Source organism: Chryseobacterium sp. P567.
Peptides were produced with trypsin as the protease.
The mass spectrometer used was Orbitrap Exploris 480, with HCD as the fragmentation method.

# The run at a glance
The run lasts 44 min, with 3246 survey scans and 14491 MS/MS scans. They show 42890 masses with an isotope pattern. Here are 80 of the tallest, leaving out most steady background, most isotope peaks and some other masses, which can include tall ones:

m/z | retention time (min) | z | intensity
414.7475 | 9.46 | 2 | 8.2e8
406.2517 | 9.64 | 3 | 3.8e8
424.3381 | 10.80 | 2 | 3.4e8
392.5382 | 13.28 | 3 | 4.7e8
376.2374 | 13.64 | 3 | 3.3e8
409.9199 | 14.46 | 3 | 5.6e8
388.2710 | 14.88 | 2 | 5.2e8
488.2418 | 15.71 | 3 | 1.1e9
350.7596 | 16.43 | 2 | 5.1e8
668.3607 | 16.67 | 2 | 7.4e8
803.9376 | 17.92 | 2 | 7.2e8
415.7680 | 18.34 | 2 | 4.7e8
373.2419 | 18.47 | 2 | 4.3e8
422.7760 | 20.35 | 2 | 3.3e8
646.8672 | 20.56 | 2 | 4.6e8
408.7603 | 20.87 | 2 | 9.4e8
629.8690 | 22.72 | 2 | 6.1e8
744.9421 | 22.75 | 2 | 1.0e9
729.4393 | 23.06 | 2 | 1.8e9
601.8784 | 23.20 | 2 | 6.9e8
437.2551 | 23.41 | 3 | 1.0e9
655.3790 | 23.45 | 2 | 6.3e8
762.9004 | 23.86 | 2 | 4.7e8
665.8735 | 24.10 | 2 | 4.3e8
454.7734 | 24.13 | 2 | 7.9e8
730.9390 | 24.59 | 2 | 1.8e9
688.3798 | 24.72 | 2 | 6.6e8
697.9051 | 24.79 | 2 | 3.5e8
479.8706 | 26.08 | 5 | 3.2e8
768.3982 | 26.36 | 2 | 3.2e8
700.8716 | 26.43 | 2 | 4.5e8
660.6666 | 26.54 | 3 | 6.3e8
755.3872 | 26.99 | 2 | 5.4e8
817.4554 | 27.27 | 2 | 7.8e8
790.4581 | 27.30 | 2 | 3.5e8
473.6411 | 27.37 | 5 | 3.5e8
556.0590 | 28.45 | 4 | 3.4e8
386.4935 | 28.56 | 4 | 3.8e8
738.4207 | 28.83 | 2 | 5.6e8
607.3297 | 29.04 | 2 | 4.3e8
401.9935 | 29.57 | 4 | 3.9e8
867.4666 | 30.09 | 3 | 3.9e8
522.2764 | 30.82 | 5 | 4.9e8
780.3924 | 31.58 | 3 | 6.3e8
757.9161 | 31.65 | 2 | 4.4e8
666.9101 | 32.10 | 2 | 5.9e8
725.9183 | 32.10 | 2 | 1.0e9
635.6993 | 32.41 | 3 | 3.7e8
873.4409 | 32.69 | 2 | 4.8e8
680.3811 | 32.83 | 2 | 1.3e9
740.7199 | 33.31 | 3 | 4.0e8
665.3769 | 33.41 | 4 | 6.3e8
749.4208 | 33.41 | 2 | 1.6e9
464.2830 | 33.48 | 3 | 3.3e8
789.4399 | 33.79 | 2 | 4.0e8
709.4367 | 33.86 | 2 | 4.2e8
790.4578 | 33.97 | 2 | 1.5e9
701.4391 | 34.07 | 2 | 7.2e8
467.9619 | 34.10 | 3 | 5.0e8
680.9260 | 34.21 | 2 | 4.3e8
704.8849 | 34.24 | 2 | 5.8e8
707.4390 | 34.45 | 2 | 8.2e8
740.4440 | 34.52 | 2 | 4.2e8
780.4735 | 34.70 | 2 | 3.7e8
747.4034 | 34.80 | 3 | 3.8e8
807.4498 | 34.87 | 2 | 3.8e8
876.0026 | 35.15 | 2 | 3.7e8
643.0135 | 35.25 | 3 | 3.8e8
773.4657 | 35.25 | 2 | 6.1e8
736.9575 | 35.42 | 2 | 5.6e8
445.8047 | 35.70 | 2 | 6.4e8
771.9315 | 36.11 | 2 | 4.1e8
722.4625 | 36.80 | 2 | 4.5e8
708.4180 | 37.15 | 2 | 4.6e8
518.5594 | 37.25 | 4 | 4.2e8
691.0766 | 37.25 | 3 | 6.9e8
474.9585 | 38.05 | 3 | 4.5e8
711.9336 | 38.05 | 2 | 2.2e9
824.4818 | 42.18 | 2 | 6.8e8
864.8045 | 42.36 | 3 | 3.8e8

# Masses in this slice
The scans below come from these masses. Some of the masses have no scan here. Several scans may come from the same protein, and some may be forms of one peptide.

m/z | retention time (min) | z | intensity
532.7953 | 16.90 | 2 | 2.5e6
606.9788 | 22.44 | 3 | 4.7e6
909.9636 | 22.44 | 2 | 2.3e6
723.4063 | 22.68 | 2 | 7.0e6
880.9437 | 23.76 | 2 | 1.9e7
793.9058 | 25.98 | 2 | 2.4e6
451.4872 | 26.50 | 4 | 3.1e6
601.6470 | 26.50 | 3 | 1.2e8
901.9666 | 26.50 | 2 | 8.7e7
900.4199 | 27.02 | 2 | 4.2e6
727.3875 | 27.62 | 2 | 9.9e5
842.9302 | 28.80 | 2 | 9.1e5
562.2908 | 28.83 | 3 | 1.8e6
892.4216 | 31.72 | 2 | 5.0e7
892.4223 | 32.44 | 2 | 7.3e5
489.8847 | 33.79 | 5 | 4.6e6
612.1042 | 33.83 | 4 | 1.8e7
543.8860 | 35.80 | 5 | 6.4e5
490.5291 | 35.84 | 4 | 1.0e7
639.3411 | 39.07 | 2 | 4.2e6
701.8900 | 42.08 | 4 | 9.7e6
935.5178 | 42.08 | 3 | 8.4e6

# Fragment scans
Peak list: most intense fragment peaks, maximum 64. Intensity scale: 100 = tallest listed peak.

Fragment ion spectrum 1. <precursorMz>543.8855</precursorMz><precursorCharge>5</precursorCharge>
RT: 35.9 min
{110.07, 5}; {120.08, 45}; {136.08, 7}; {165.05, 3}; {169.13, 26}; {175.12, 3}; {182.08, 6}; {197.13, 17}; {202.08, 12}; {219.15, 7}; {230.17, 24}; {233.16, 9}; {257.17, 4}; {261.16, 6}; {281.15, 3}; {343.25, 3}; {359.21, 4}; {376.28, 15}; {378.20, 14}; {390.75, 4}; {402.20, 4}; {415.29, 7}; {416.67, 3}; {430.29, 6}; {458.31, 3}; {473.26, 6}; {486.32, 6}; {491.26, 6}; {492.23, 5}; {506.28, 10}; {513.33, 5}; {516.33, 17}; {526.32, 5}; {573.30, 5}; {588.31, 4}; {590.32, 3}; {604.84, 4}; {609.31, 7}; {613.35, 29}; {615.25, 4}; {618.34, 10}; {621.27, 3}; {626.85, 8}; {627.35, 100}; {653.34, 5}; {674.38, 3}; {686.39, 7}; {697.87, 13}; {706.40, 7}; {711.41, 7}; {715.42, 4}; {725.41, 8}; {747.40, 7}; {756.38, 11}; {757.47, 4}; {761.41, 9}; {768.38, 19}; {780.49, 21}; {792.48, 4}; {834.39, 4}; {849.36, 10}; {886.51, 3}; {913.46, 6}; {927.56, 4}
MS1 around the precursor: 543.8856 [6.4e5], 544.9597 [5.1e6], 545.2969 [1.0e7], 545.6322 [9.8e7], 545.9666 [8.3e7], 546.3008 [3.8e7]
Fragment matches: 376.28 y1, 513.33 y2, 257.17 y2++, 780.49 y5, 390.75 y5++, 927.56 y6, 604.84 y9++, 697.87 y11++, 747.40 y12++, 492.23 b2, 621.27 b3, 849.36 b5, 110.07 Imm-H, 120.08 Imm-F, 230.17 cleaved tag
First choice: (+229.16)-DM(+15.99)ENNILFVGEGSHFPGLHK(+229.16) [near certain]
From: tRNA-specific 2-thiouridylase MnmA (mnmA, A0A411DS23, Chryseobacterium indologenes)

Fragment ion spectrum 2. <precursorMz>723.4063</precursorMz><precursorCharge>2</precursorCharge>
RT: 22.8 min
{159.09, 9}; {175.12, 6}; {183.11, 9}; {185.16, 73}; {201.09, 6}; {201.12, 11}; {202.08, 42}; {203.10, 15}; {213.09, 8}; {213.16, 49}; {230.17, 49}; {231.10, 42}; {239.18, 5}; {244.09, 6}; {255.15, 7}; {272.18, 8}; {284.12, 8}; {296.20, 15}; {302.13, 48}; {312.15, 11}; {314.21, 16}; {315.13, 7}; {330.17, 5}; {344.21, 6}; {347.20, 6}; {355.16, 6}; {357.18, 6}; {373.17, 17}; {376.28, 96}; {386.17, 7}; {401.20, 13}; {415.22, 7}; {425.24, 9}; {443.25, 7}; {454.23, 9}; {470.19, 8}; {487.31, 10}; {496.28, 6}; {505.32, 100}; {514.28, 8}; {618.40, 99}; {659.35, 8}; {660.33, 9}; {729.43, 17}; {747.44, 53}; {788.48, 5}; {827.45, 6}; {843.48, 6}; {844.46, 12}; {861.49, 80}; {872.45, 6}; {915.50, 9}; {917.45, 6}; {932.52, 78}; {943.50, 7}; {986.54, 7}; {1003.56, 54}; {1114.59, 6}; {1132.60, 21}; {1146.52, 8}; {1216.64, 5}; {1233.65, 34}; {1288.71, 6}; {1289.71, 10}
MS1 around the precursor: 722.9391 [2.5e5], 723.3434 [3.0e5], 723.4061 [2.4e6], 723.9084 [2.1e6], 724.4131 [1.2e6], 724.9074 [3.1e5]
Fragment matches: 376.28 y1, 505.32 y2, 618.40 y3, 747.44 y4, 861.49 y5, 932.52 y6, 1003.56 y7, 1132.60 y8, 1233.65 y9, 213.16 b2, 314.21 b3, 443.25 b4, 514.28 b5, 487.31 y2-H2O, 729.43 y4-H2O, 843.48 y5-H2O, 844.46 y5-NH3, 915.50 y6-NH3, 986.54 y7-NH3, 1114.59 y8-H2O, 1216.64 y9-NH3, 296.20 b3-H2O, 425.24 b4-H2O, 496.28 b5-H2O, 185.16 a2, 183.11 internal-VT-H2O, 201.09 internal-EA, 201.12 internal-VT, 203.10 internal-TE-CO, 213.09 internal-TE-H2O, 231.10 internal-TE, 244.09 internal-NE, 284.12 internal-TEA-H2O, 302.13 internal-TEA, 312.15 internal-VTE-H2O, 315.13 internal-ANE, 330.17 internal-VTE, 357.18 internal-NEL, 373.17 internal-TEAA, 386.17 internal-EAAN, 401.20 internal-VTEA, 230.17 cleaved tag
First choice: IVTEAANELEK(+229.16) [near certain]
From: Transketolase (EU348_10100, A0A411DMD5, Chryseobacterium indologenes)

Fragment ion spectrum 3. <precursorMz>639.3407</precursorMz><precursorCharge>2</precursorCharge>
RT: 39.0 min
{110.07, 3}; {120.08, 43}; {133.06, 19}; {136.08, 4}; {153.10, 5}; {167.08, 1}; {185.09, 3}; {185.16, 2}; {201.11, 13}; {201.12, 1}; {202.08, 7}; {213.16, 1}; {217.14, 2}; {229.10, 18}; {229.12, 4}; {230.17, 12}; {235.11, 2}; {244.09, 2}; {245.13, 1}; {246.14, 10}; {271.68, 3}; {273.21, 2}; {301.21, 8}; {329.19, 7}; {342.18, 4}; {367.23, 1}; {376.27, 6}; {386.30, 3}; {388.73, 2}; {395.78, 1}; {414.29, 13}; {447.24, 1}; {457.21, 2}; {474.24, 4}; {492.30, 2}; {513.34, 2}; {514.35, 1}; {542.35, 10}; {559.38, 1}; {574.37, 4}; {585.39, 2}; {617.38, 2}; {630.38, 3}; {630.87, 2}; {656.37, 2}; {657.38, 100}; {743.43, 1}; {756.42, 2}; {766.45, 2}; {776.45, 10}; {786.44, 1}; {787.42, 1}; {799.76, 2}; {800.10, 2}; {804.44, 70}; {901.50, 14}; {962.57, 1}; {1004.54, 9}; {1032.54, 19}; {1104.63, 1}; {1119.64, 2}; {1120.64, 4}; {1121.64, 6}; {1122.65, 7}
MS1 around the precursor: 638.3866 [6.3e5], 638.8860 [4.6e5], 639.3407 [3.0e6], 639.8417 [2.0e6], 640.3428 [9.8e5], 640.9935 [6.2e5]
Fragment matches: 133.06 y1, 246.14 y2, 474.24 y4, 301.21 b1, 414.29 b2, 542.35 b3, 657.38 b4, 804.44 b5, 901.50 b6, 1032.54 b7, 229.12 y2-NH3, 457.21 y4-NH3, 786.44 b5-H2O, 787.42 b5-NH3, 273.21 a1, 386.30 a2, 514.35 a3, 776.45 a5, 1004.54 a7, 201.11 internal-PM-CO, 229.10 internal-PM, 244.09 internal-QD, 245.13 internal-FP, 342.18 internal-PMI, 120.08 Imm-F, 230.17 cleaved tag
First choice: (+229.16)-AIQDFPMIN [near certain]
From: Dihydrolipoamide acetyltransferase component of pyruvate dehydrogenase complex (EG352_04380, A0AAD0YYC0, Chryseobacterium indologenes)

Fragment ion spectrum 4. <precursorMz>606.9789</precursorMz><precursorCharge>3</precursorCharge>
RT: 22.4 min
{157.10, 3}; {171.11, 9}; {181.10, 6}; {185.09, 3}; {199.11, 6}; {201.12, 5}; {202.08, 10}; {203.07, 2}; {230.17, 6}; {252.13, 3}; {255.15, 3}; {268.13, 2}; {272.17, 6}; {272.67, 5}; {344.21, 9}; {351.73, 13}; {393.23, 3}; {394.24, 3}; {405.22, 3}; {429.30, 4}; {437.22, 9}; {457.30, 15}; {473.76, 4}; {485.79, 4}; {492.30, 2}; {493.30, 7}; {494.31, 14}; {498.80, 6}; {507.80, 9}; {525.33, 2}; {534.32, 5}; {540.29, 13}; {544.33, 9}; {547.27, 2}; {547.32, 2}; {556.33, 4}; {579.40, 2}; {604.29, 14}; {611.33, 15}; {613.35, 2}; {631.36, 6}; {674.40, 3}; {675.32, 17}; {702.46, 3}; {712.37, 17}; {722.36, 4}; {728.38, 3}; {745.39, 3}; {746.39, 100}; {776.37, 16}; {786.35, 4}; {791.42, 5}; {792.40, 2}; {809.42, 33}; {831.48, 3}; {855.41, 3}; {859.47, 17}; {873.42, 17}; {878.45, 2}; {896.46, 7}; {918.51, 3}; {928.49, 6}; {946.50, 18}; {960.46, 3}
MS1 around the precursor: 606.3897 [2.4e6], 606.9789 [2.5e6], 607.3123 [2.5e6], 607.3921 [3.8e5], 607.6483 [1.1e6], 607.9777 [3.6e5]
Fragment matches: 272.17 y2, 547.27 y4, 604.29 y5, 675.32 y6, 776.37 y7, 873.42 y8, 437.22 y8++, 960.46 y9, 344.21 b1, 457.30 b2, 544.33 b3, 631.36 b4, 746.39 b5, 859.47 b6, 946.50 b7, 255.15 y2-NH3, 540.29 y5-CH4SO, 611.33 y6-CH4SO, 712.37 y7-CH4SO, 809.42 y8-CH4SO, 855.41 y8-H2O, 405.22 y8-CH4SO++, 896.46 y9-CH4SO, 613.35 b4-H2O, 728.38 b5-H2O, 928.49 b7-H2O, 429.30 a2, 831.48 a6, 918.51 a7, 157.10 internal-SP-CO, 171.11 internal-PT-CO, 181.10 internal-PT-H2O, 185.09 internal-SP, 199.11 internal-PT, 201.12 internal-IS, 203.07 internal-SD, 230.17 cleaved tag
First choice: (+229.16)-NISSDISPTAGQM(+15.99)PR [near certain]
From: Transketolase (EU348_10100, A0A411DMD5, Chryseobacterium indologenes)

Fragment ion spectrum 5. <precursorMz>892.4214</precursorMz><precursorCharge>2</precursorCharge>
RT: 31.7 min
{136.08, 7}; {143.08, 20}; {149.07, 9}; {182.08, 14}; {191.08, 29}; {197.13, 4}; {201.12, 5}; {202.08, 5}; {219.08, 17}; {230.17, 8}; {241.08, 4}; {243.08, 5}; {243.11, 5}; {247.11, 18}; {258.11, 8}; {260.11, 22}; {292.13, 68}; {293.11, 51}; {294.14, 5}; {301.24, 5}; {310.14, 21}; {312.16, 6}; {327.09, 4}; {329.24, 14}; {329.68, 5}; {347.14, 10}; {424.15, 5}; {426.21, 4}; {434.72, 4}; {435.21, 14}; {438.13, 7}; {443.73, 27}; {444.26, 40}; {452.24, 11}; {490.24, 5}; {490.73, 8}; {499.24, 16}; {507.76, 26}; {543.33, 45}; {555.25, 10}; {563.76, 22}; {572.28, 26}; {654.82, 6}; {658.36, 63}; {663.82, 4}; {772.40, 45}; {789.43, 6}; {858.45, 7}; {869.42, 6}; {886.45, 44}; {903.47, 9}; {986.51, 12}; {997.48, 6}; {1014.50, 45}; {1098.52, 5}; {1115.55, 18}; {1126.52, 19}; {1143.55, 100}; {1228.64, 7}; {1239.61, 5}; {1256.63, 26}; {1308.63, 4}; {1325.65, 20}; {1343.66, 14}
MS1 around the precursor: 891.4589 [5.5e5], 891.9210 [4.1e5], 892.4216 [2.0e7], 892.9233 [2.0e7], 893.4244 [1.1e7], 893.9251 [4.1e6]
Fragment matches: 182.08 y1, 310.14 y2, 329.24 b1, 444.26 b2, 543.33 b3, 658.36 b4, 772.40 b5, 886.45 b6, 1014.50 b7, 1143.55 b8, 1256.63 b9, 1343.66 b10, 292.13 y2-H2O, 293.11 y2-NH3, 424.15 y3-NH3, 869.42 b6-NH3, 997.48 b7-NH3, 1126.52 b8-NH3, 1239.61 b9-NH3, 1325.65 b10-H2O, 301.24 a1, 858.45 a6, 986.51 a7, 1115.55 a8, 1228.64 a9, 191.08 internal-SM-CO, 201.12 internal-IS, 219.08 internal-SM, 243.11 internal-NQ, 258.11 internal-QE, 260.11 internal-MQ, 347.14 internal-SMQ, 136.08 Imm-Y, 230.17 cleaved tag
First choice: (+229.16)-VDVDNNQEISMQY [near certain]
From: Thioredoxin (trxA, A0A1Z3VXB4, Chryseobacterium indologenes)

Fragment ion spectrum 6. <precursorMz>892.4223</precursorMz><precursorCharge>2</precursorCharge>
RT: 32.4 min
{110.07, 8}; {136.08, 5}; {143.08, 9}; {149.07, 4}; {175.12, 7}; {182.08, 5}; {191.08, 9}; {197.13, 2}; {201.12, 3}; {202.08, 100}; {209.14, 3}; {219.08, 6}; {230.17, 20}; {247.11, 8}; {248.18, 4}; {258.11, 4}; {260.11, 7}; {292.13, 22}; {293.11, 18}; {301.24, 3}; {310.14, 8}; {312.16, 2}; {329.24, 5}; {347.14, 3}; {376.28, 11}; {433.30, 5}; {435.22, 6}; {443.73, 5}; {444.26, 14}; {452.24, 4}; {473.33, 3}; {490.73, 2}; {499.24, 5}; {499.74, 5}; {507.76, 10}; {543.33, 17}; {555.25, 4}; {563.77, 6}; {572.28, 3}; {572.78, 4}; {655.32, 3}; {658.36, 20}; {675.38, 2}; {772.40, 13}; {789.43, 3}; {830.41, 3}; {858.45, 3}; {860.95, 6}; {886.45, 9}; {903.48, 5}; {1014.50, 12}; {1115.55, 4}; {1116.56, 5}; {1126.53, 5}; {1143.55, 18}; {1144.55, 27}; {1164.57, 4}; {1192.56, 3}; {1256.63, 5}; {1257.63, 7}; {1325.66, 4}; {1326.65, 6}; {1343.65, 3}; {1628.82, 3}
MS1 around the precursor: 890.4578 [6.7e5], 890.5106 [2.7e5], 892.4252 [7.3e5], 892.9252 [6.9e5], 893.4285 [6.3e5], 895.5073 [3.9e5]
The same precursor as scan 5. The peaks in common include scan 5's b5, b6, b7, b8, b9, b10, y1 and y2.
Fragment matches: 182.08 y1, 310.14 y2, 329.24 b1, 444.26 b2, 543.33 b3, 658.36 b4, 772.40 b5, 886.45 b6, 1014.50 b7, 1143.55 b8, 1256.63 b9, 1343.65 b10, 292.13 y2-H2O, 293.11 y2-NH3, 1126.53 b8-NH3, 1325.66 b10-H2O, 301.24 a1, 858.45 a6, 1115.55 a8, 347.14 internal-SMQ, 136.08 Imm-Y, 230.17 cleaved tag, 1116.56 a8 13C, 1257.63 b9 13C, 1326.65 b10-H2O 13C
First choice: (+229.16)-VDVDNNQEISMQY [near certain]
From: Thioredoxin (trxA, A0A1Z3VXB4, Chryseobacterium indologenes)

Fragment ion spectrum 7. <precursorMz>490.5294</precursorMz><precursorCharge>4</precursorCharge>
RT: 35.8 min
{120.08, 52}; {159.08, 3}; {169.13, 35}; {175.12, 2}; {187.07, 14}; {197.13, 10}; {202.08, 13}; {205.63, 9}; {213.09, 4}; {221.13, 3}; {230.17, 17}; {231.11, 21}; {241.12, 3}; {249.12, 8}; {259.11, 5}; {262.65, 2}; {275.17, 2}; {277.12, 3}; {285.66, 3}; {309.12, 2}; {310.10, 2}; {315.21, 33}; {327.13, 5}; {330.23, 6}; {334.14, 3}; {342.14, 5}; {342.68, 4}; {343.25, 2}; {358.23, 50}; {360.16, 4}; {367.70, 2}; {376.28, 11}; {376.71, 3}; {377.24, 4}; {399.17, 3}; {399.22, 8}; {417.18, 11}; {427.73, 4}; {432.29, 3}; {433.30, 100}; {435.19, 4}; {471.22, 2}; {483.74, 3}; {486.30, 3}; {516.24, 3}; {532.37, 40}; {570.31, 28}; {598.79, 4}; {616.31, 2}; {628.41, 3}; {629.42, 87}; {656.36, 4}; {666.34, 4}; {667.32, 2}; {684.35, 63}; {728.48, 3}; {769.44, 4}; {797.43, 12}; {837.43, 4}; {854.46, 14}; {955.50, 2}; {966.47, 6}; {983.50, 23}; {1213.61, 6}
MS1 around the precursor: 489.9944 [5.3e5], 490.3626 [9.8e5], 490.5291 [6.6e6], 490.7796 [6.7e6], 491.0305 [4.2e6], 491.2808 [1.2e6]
Fragment matches: 376.28 y1, 433.30 y2, 532.37 y3, 629.42 y4, 315.21 y4++, 728.48 y5, 358.23 b1, 570.31 b3, 684.35 b4, 797.43 b5, 854.46 b6, 983.50 b7, 666.34 b4-H2O, 667.32 b4-NH3, 837.43 b6-NH3, 966.47 b7-NH3, 1213.61 b9-H2O, 330.23 a1, 656.36 a4, 769.44 a5, 955.50 a7, 159.08 internal-GE-CO, 169.13 internal-VP-CO, 187.07 internal-GE, 197.13 internal-VP, 213.09 internal-PD, 221.13 internal-FT-CO, 231.11 internal-FT-H2O, 249.12 internal-FT, 259.11 internal-EF-H2O, 277.12 internal-EF, 327.13 internal-PDN, 334.14 internal-GEF, 435.19 internal-GEFT, 120.08 Imm-F, 230.17 cleaved tag
First choice: (+229.16)-QPDNLGEFTVPVGK(+229.16) [near certain]
From: Transketolase (EU348_10100, A0A411DMD5, Chryseobacterium indologenes)

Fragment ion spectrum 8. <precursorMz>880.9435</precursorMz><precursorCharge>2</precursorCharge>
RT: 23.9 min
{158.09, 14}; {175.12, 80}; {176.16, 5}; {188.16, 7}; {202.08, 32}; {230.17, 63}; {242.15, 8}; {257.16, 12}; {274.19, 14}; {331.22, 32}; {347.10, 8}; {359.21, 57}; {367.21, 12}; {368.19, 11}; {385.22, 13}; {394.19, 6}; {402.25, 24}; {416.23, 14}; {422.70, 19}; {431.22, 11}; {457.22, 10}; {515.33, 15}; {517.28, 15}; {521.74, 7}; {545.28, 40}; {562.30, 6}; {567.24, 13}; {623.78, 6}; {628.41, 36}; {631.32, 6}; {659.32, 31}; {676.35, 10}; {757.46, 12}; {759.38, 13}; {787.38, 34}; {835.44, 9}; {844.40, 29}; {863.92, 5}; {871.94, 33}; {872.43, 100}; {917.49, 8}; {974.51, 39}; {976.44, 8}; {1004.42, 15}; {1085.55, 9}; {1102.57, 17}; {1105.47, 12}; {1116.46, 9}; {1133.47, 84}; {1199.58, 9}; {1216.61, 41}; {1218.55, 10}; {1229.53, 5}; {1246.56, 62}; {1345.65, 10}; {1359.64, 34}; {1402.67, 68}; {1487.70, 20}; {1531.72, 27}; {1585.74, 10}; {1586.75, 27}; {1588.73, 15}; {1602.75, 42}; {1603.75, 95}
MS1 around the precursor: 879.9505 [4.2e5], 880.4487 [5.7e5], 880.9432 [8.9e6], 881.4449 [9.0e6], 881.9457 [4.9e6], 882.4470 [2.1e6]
Fragment matches: 175.12 y1, 274.19 y2, 402.25 y3, 515.33 y4, 628.41 y5, 757.46 y6, 917.49 y7, 974.51 y8, 1102.57 y9, 1216.61 y10, 1345.65 y11, 1402.67 y12, 359.21 b1, 416.23 b2, 545.28 b3, 659.32 b4, 787.38 b5, 844.40 b6, 1004.42 b7, 1133.47 b8, 1246.56 b9, 1359.64 b10, 1487.70 b11, 158.09 y1-NH3, 257.16 y2-NH3, 385.22 y3-NH3, 1085.55 y9-NH3, 1199.58 y10-NH3, 1229.53 b9-NH3, 331.22 a1, 517.28 a3, 631.32 a4, 759.38 a5, 976.44 a7, 1105.47 a8, 1218.55 a9, 871.94 p-H2O++, 872.43 p-NH3++, 242.15 internal-IQ, 347.10 internal-GC(+57.02)E, 230.17 cleaved tag
First choice: (+229.16)-EGENQGC(+57.02)EIIQVR [near certain]
From: Transketolase (EU348_10100, A0A411DMD5, Chryseobacterium indologenes)

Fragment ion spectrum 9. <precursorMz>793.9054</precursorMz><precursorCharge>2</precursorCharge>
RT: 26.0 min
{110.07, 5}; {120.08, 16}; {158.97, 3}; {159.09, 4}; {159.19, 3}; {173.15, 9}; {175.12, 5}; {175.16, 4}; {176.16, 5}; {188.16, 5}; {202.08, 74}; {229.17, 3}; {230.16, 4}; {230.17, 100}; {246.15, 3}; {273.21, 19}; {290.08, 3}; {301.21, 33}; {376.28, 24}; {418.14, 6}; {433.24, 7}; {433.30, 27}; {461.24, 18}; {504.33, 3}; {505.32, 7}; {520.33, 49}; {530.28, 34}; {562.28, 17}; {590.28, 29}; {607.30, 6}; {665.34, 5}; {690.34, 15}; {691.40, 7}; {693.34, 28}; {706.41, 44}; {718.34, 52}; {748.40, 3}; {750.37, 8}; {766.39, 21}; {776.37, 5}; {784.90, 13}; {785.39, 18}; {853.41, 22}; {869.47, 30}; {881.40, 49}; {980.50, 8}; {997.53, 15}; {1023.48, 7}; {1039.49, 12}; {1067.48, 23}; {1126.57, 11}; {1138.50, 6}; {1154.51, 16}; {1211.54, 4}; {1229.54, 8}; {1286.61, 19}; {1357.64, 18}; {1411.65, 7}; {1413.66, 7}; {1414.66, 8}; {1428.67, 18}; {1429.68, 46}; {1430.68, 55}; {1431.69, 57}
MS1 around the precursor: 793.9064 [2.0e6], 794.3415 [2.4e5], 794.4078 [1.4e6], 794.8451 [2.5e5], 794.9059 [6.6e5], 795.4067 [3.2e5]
Fragment matches: 376.28 y1, 433.30 y2, 520.33 y3, 706.41 y4, 869.47 y5, 997.53 y6, 1126.57 y7, 1286.61 y8, 301.21 b1, 461.24 b2, 590.28 b3, 718.34 b4, 881.40 b5, 1067.48 b6, 1154.51 b7, 1211.54 b8, 980.50 y6-NH3, 273.21 a1, 433.24 a2, 562.28 a3, 690.34 a4, 853.41 a5, 1039.49 a6, 784.90 p-H2O++, 785.39 p-NH3++, 290.08 internal-C(+57.02)E, 418.14 internal-C(+57.02)EQ, 159.09 Imm-W, 230.17 cleaved tag
First choice: (+229.16)-AC(+57.02)EQYWSGK(+229.16) [near certain]
From: 5-methyltetrahydropteroyltriglutamate--homocysteine methyltransferase (metE, A0A411DT77, Chryseobacterium indologenes)

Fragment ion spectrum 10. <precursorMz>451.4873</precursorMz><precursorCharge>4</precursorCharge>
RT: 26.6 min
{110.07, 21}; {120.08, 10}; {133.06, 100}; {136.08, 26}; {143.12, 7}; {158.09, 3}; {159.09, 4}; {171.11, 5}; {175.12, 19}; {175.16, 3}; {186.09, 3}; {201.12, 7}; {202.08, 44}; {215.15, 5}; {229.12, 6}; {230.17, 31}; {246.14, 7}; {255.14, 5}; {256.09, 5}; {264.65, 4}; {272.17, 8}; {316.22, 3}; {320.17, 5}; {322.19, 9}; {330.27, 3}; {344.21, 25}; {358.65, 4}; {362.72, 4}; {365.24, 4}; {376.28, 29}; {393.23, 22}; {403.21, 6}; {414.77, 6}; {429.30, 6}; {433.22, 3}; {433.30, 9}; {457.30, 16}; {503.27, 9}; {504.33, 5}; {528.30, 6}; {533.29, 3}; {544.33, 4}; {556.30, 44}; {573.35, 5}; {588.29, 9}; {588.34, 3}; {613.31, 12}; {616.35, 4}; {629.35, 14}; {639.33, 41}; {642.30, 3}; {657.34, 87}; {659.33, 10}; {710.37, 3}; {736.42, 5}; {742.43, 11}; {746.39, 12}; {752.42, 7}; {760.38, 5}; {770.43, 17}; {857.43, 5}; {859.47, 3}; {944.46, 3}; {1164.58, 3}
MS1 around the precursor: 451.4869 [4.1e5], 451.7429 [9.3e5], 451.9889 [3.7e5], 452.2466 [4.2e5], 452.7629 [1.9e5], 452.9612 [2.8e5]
Compared with scan 4, this peptide measures about 15.99 Da lighter. The peaks in common include scan 4's b1, b2, b3, b5, b6 and y2. Moved by the same mass: scan 4's y5 to 588.29, y6 to 659.33, y7 to 760.38, y8 to 857.43, y9 to 944.46.
Fragment matches: 175.12 y1, 272.17 y2, 403.21 y3, 588.29 y5, 659.33 y6, 760.38 y7, 857.43 y8, 944.46 y9, 344.21 b1, 457.30 b2, 544.33 b3, 746.39 b5, 859.47 b6, 158.09 y1-NH3, 255.14 y2-NH3, 642.30 y6-NH3, 316.22 a1, 429.30 a2, 230.17 cleaved tag
First choice: (+229.16)-NISSDISPTAGQMPR [near certain]
From: Transketolase (EU348_10100, A0A411DMD5, Chryseobacterium indologenes)

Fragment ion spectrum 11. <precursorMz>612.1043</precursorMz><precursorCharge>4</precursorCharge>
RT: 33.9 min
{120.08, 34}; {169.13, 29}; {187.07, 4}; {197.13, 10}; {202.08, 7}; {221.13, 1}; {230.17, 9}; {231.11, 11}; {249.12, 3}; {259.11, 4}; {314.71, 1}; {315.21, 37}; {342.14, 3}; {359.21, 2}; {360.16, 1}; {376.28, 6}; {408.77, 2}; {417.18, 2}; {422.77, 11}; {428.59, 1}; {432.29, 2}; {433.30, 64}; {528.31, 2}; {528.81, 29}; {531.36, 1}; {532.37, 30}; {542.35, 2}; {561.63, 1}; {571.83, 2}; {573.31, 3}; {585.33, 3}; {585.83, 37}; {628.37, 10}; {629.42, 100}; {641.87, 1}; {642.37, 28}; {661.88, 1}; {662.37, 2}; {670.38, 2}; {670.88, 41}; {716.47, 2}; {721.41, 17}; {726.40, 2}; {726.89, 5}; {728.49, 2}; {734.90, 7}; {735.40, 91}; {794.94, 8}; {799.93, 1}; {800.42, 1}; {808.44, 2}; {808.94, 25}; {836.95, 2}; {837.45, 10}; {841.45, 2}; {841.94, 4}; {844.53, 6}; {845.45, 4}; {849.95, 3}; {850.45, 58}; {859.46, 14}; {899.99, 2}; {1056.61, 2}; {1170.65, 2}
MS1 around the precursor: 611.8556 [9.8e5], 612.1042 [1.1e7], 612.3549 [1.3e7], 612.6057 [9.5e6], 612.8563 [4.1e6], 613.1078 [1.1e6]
Relative to scan 7, the neutral mass is about 486.30 Da heavier. The peaks in common include that scan's y1, y2, y3, y4, y4++ and y5. Moved by the same mass: scan 7's b1 to 844.53 (b3 here), b3 to 1056.61 (b5 here), b4 to 1170.65 (b6 here).
Fragment matches: 376.28 y1, 433.30 y2, 532.37 y3, 629.42 y4, 315.21 y4++, 728.49 y5, 359.21 b1, 716.47 b2, 844.53 b3, 422.77 b3++, 1056.61 b5, 528.81 b5++, 1170.65 b6, 585.83 b6++, 642.37 b7++, 670.88 b8++, 735.40 b9++, 808.94 b10++, 859.46 b11++, 661.88 b8-H2O++, 662.37 b8-NH3++, 726.40 b9-H2O++, 726.89 b9-NH3++, 799.93 b10-H2O++, 800.42 b10-NH3++, 850.45 b11-H2O++, 899.99 b12-H2O++, 169.13 internal-VP-CO, 187.07 internal-GE, 197.13 internal-VP, 221.13 internal-FT-CO, 231.11 internal-FT-H2O, 249.12 internal-FT, 120.08 Imm-F, 230.17 cleaved tag
First choice: (+229.16)-EK(+229.16)QPDNLGEFTVPVGK(+229.16) [near certain]
From: Transketolase (EU348_10100, A0A411DMD5, Chryseobacterium indologenes)

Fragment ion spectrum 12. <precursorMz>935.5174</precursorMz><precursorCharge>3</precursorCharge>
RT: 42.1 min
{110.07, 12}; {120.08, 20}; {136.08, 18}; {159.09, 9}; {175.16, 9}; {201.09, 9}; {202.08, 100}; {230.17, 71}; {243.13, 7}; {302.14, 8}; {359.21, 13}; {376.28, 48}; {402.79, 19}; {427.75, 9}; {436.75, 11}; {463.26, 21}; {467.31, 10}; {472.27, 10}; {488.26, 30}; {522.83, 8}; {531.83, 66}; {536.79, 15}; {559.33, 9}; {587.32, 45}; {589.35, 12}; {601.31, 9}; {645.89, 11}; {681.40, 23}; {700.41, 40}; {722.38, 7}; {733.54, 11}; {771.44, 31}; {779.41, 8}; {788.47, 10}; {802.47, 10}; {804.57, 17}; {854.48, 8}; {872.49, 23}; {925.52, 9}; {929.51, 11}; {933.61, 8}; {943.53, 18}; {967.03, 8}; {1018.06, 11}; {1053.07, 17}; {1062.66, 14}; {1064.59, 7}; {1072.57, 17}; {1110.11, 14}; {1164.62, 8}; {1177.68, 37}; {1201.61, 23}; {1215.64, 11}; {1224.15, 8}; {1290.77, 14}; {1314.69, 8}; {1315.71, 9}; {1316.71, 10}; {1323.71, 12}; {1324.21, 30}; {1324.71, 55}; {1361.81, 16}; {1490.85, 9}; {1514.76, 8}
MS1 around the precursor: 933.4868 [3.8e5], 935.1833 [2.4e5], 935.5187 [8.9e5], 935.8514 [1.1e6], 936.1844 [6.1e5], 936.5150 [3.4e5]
Fragment matches: 376.28 y1, 733.54 y2, 804.57 y3, 402.79 y3++, 933.61 y4, 467.31 y4++, 1490.85 y9, 802.47 y10++, 967.03 y13++, 1053.07 y15++, 359.21 b1, 488.26 b2, 587.32 b3, 700.41 b4, 771.44 b5, 872.49 b6, 943.53 b7, 1072.57 b8, 1201.61 b9, 1314.69 b10, 854.48 b6-H2O, 925.52 b7-H2O, 559.33 a3, 929.51 p-H2O+++, 302.14 internal-TAE, 230.17 cleaved tag
First choice: (+229.16)-EEVLATAEELDVIDN(+0.98)EAK(+229.16)K(+229.16) [very likely]
From: a variant or close relative of Transketolase (EU348_10100, A0A411DMD5, Chryseobacterium indologenes)

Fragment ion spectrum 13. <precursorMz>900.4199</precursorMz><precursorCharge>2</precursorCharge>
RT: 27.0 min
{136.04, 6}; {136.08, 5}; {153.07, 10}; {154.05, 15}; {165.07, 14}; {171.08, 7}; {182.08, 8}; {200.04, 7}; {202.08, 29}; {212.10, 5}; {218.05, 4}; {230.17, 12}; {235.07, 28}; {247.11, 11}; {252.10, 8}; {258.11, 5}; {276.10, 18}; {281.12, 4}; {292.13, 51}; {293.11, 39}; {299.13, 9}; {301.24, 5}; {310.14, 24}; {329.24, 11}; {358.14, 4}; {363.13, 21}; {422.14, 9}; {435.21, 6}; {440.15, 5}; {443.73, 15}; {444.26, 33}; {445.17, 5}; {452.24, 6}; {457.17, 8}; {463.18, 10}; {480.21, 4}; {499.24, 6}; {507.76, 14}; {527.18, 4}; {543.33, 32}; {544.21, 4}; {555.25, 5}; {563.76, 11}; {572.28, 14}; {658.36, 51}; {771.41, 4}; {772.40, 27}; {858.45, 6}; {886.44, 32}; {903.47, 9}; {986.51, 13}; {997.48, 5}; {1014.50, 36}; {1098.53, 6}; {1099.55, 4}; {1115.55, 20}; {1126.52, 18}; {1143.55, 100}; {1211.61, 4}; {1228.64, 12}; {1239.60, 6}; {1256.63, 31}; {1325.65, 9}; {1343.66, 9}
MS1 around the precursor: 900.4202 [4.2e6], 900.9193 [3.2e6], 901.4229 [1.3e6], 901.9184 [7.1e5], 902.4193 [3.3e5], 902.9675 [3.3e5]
Against scan 6, the neutral mass is about 16.00 Da heavier. The peaks in common include scan 6's b5, b6, b7, b8, b9, b10, y1 and y2.
Fragment matches: 182.08 y1, 310.14 y2, 457.17 y3, 544.21 y4, 329.24 b1, 444.26 b2, 543.33 b3, 658.36 b4, 772.40 b5, 886.44 b6, 1014.50 b7, 1143.55 b8, 1256.63 b9, 1343.66 b10, 292.13 y2-H2O, 293.11 y2-NH3, 440.15 y3-NH3, 480.21 y4-CH4SO, 527.18 y4-NH3, 997.48 b7-NH3, 1126.52 b8-NH3, 1239.60 b9-NH3, 1325.65 b10-H2O, 301.24 a1, 858.45 a6, 986.51 a7, 1115.55 a8, 1228.64 a9, 235.07 internal-SM(+15.99), 258.11 internal-QE, 276.10 internal-M(+15.99)Q, 363.13 internal-SM(+15.99)Q, 136.08 Imm-Y, 230.17 cleaved tag
First choice: (+229.16)-VDVDNNQEISM(+15.99)QY [near certain]
From: Thioredoxin (trxA, A0A1Z3VXB4, Chryseobacterium indologenes)

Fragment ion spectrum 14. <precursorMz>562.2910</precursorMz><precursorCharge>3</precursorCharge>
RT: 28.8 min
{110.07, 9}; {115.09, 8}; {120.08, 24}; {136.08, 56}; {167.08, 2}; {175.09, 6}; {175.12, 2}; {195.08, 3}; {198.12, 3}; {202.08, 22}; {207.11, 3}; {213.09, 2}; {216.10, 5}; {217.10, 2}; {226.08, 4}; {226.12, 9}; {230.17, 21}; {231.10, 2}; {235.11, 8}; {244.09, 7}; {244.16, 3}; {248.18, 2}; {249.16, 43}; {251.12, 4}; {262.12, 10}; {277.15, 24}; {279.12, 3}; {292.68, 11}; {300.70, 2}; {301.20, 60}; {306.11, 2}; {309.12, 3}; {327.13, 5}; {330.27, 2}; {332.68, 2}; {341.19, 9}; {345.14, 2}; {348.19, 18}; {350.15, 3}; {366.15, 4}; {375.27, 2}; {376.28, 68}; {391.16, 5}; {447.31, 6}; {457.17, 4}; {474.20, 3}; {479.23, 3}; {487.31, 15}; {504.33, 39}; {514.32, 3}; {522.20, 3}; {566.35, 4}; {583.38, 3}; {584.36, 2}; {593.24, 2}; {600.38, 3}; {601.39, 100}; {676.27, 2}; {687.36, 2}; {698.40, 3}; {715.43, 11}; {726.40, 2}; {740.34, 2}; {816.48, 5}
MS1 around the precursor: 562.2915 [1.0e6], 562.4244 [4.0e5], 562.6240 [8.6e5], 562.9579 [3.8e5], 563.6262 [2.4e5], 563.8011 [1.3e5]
Fragment matches: 376.28 y1, 504.33 y2, 601.39 y3, 301.20 y3++, 715.43 y4, 816.48 y5, 277.15 b2, 348.19 b3, 479.23 b4, 740.34 b6, 487.31 y2-NH3, 244.16 y2-NH3++, 583.38 y3-H2O, 584.36 y3-NH3, 292.68 y3-NH3++, 698.40 y4-NH3, 249.16 a2, 198.12 internal-PQ-CO, 207.11 internal-YA-CO, 213.09 internal-ET-H2O, 216.10 internal-TN, 226.08 internal-NE-H2O, 226.12 internal-PQ, 231.10 internal-ET, 235.11 internal-YA, 244.09 internal-NE, 251.12 internal-MF-CO, 262.12 internal-FN, 279.12 internal-MF, 327.13 internal-NET-H2O, 345.14 internal-NET, 350.15 internal-AMF, 366.15 internal-YAM, 391.16 internal-FNE, 522.20 internal-MFNE, 120.08 Imm-F, 136.08 Imm-Y, 230.17 cleaved tag
First choice: IYAMFNETNPQK(+229.16) [near certain]
From: Transketolase (EU348_10100, A0A411DMD5, Chryseobacterium indologenes)

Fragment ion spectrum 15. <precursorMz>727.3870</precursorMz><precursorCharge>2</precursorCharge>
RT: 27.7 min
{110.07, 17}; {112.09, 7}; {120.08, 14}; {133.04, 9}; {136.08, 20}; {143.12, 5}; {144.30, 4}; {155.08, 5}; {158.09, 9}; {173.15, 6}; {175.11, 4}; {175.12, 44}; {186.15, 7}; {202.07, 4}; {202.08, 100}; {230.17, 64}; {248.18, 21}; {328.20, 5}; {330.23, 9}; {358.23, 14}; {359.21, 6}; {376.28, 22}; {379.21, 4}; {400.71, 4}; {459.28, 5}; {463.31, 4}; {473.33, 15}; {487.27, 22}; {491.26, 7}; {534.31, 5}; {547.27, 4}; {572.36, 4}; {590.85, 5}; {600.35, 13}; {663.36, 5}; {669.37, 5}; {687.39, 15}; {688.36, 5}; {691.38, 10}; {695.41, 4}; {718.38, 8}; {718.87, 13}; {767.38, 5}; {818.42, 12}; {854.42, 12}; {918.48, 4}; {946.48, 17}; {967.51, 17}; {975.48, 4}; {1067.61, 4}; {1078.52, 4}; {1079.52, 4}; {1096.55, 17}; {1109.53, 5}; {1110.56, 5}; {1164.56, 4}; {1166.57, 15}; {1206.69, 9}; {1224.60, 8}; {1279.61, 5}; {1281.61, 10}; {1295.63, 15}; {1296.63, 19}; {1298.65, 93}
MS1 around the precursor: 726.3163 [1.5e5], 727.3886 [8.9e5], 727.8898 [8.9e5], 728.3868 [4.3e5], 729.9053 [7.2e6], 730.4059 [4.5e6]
Fragment matches: 175.12 y1, 767.38 y6, 854.42 y7, 967.51 y8, 1096.55 y9, 358.23 b1, 487.27 b2, 600.35 b3, 687.39 b4, 818.42 b5, 946.48 b6, 1166.57 b8, 158.09 y1-NH3, 328.20 y3-NH3, 491.26 y4-NH3, 1078.52 y9-H2O, 1079.52 y9-NH3, 669.37 b4-H2O, 330.23 a1, 459.28 a2, 572.36 a3, 718.38 p-H2O++, 718.87 p-NH3++, 112.09 Imm-R-NH3, 136.08 Imm-Y, 230.17 cleaved tag
First choice: (+229.16)-QEISMQYGIR [near certain]
From: Thioredoxin (trxA, A0A1Z3VXB4, Chryseobacterium indologenes)

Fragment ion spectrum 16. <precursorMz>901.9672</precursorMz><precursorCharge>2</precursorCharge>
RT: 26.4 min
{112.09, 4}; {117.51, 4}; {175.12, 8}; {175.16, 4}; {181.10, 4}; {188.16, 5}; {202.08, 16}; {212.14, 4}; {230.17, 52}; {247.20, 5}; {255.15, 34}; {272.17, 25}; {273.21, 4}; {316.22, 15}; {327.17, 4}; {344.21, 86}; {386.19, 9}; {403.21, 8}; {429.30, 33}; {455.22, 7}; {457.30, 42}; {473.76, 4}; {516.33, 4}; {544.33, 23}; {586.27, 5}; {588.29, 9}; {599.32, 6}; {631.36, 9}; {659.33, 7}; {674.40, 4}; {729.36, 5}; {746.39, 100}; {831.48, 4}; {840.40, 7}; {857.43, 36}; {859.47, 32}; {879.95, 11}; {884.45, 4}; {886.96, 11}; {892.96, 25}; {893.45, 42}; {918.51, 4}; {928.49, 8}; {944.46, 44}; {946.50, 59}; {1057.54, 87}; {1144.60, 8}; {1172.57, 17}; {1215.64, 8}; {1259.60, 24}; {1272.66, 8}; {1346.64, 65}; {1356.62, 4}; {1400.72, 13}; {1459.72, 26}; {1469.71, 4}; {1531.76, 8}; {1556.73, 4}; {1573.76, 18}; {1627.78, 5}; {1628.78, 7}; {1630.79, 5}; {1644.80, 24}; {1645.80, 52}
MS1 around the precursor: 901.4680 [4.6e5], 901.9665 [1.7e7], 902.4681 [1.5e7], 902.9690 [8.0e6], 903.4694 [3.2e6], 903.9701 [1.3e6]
The same neutral mass as scan 10, in a different charge state and at about the same time. The peaks in common include that scan's b6, y1, y2, y3, y5, y6, y8 and y9.
Fragment matches: 175.12 y1, 272.17 y2, 403.21 y3, 588.29 y5, 659.33 y6, 857.43 y8, 944.46 y9, 1057.54 y10, 1172.57 y11, 1259.60 y12, 1346.64 y13, 1459.72 y14, 344.21 b1, 457.30 b2, 544.33 b3, 631.36 b4, 746.39 b5, 859.47 b6, 946.50 b7, 1144.60 b9, 1215.64 b10, 1272.66 b11, 1400.72 b12, 1531.76 b13, 255.15 y2-NH3, 386.19 y3-NH3, 840.40 y8-NH3, 729.36 b5-NH3, 928.49 b7-H2O, 316.22 a1, 429.30 a2, 516.33 a3, 831.48 a6, 918.51 a7, 892.96 p-H2O++, 893.45 p-NH3++, 327.17 internal-PTAG, 455.22 internal-PTAGQ, 586.27 internal-PTAGQM, 112.09 Imm-R-NH3, 230.17 cleaved tag
First choice: (+229.16)-NISSDISPTAGQMPR [near certain]
From: Transketolase (EU348_10100, A0A411DMD5, Chryseobacterium indologenes)

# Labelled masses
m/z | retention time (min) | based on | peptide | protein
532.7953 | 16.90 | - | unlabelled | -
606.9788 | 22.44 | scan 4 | (+229.16)-NISSDISPTAGQM(+15.99)PR | Transketolase (A0A411DMD5)
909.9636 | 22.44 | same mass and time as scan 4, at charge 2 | (+229.16)-NISSDISPTAGQM(+15.99)PR | Transketolase (A0A411DMD5)
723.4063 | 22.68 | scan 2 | IVTEAANELEK(+229.16) | Transketolase (A0A411DMD5)
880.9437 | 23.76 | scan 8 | (+229.16)-EGENQGC(+57.02)EIIQVR | Transketolase (A0A411DMD5)
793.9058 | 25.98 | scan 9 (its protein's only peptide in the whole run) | (+229.16)-AC(+57.02)EQYWSGK(+229.16) | metE (rests on one peptide)
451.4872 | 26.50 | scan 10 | (+229.16)-NISSDISPTAGQMPR | Transketolase (A0A411DMD5)
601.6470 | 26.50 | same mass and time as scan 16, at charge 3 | (+229.16)-NISSDISPTAGQMPR | Transketolase (A0A411DMD5)
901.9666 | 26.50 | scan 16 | (+229.16)-NISSDISPTAGQMPR | Transketolase (A0A411DMD5)
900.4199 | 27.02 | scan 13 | (+229.16)-VDVDNNQEISM(+15.99)QY | trxA
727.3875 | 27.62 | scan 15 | (+229.16)-QEISMQYGIR | trxA
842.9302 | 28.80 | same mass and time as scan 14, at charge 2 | IYAMFNETNPQK(+229.16) | Transketolase (A0A411DMD5)
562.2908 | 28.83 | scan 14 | IYAMFNETNPQK(+229.16) | Transketolase (A0A411DMD5)
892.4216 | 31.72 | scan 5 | (+229.16)-VDVDNNQEISMQY | trxA
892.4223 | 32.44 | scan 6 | (+229.16)-VDVDNNQEISMQY | trxA
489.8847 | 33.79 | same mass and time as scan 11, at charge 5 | (+229.16)-EK(+229.16)QPDNLGEFTVPVGK(+229.16) | Transketolase (A0A411DMD5)
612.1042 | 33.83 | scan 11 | (+229.16)-EK(+229.16)QPDNLGEFTVPVGK(+229.16) | Transketolase (A0A411DMD5)
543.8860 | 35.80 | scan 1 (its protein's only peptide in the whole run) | (+229.16)-DM(+15.99)ENNILFVGEGSHFPGLHK(+229.16) | mnmA (rests on one peptide)
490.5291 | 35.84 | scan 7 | (+229.16)-QPDNLGEFTVPVGK(+229.16) | Transketolase (A0A411DMD5)
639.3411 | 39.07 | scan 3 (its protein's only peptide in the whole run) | (+229.16)-AIQDFPMIN | Dihydrolipoamide acetyltransferase component of pyruvate dehydrogenase complex (A0AAD0YYC0) (rests on one peptide)
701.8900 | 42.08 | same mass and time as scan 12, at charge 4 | (+229.16)-EEVLATAEELDVIDN(+0.98)EAK(+229.16)K(+229.16) | a variant or close relative of Transketolase (A0A411DMD5)
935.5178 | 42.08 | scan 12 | (+229.16)-EEVLATAEELDVIDN(+0.98)EAK(+229.16)K(+229.16) | a variant or close relative of Transketolase (A0A411DMD5)

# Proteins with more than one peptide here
- Scans 2, 4, 7, 8, 10, 11, 12, 14 and 16: 7 peptides of Transketolase (EU348_10100, A0A411DMD5, Chryseobacterium indologenes) or of its close relatives.
- Scans 5, 6, 13 and 15: 2 peptides of Thioredoxin (trxA, A0A1Z3VXB4, Chryseobacterium indologenes). These scans cover residues 56-71 of its 105 residues.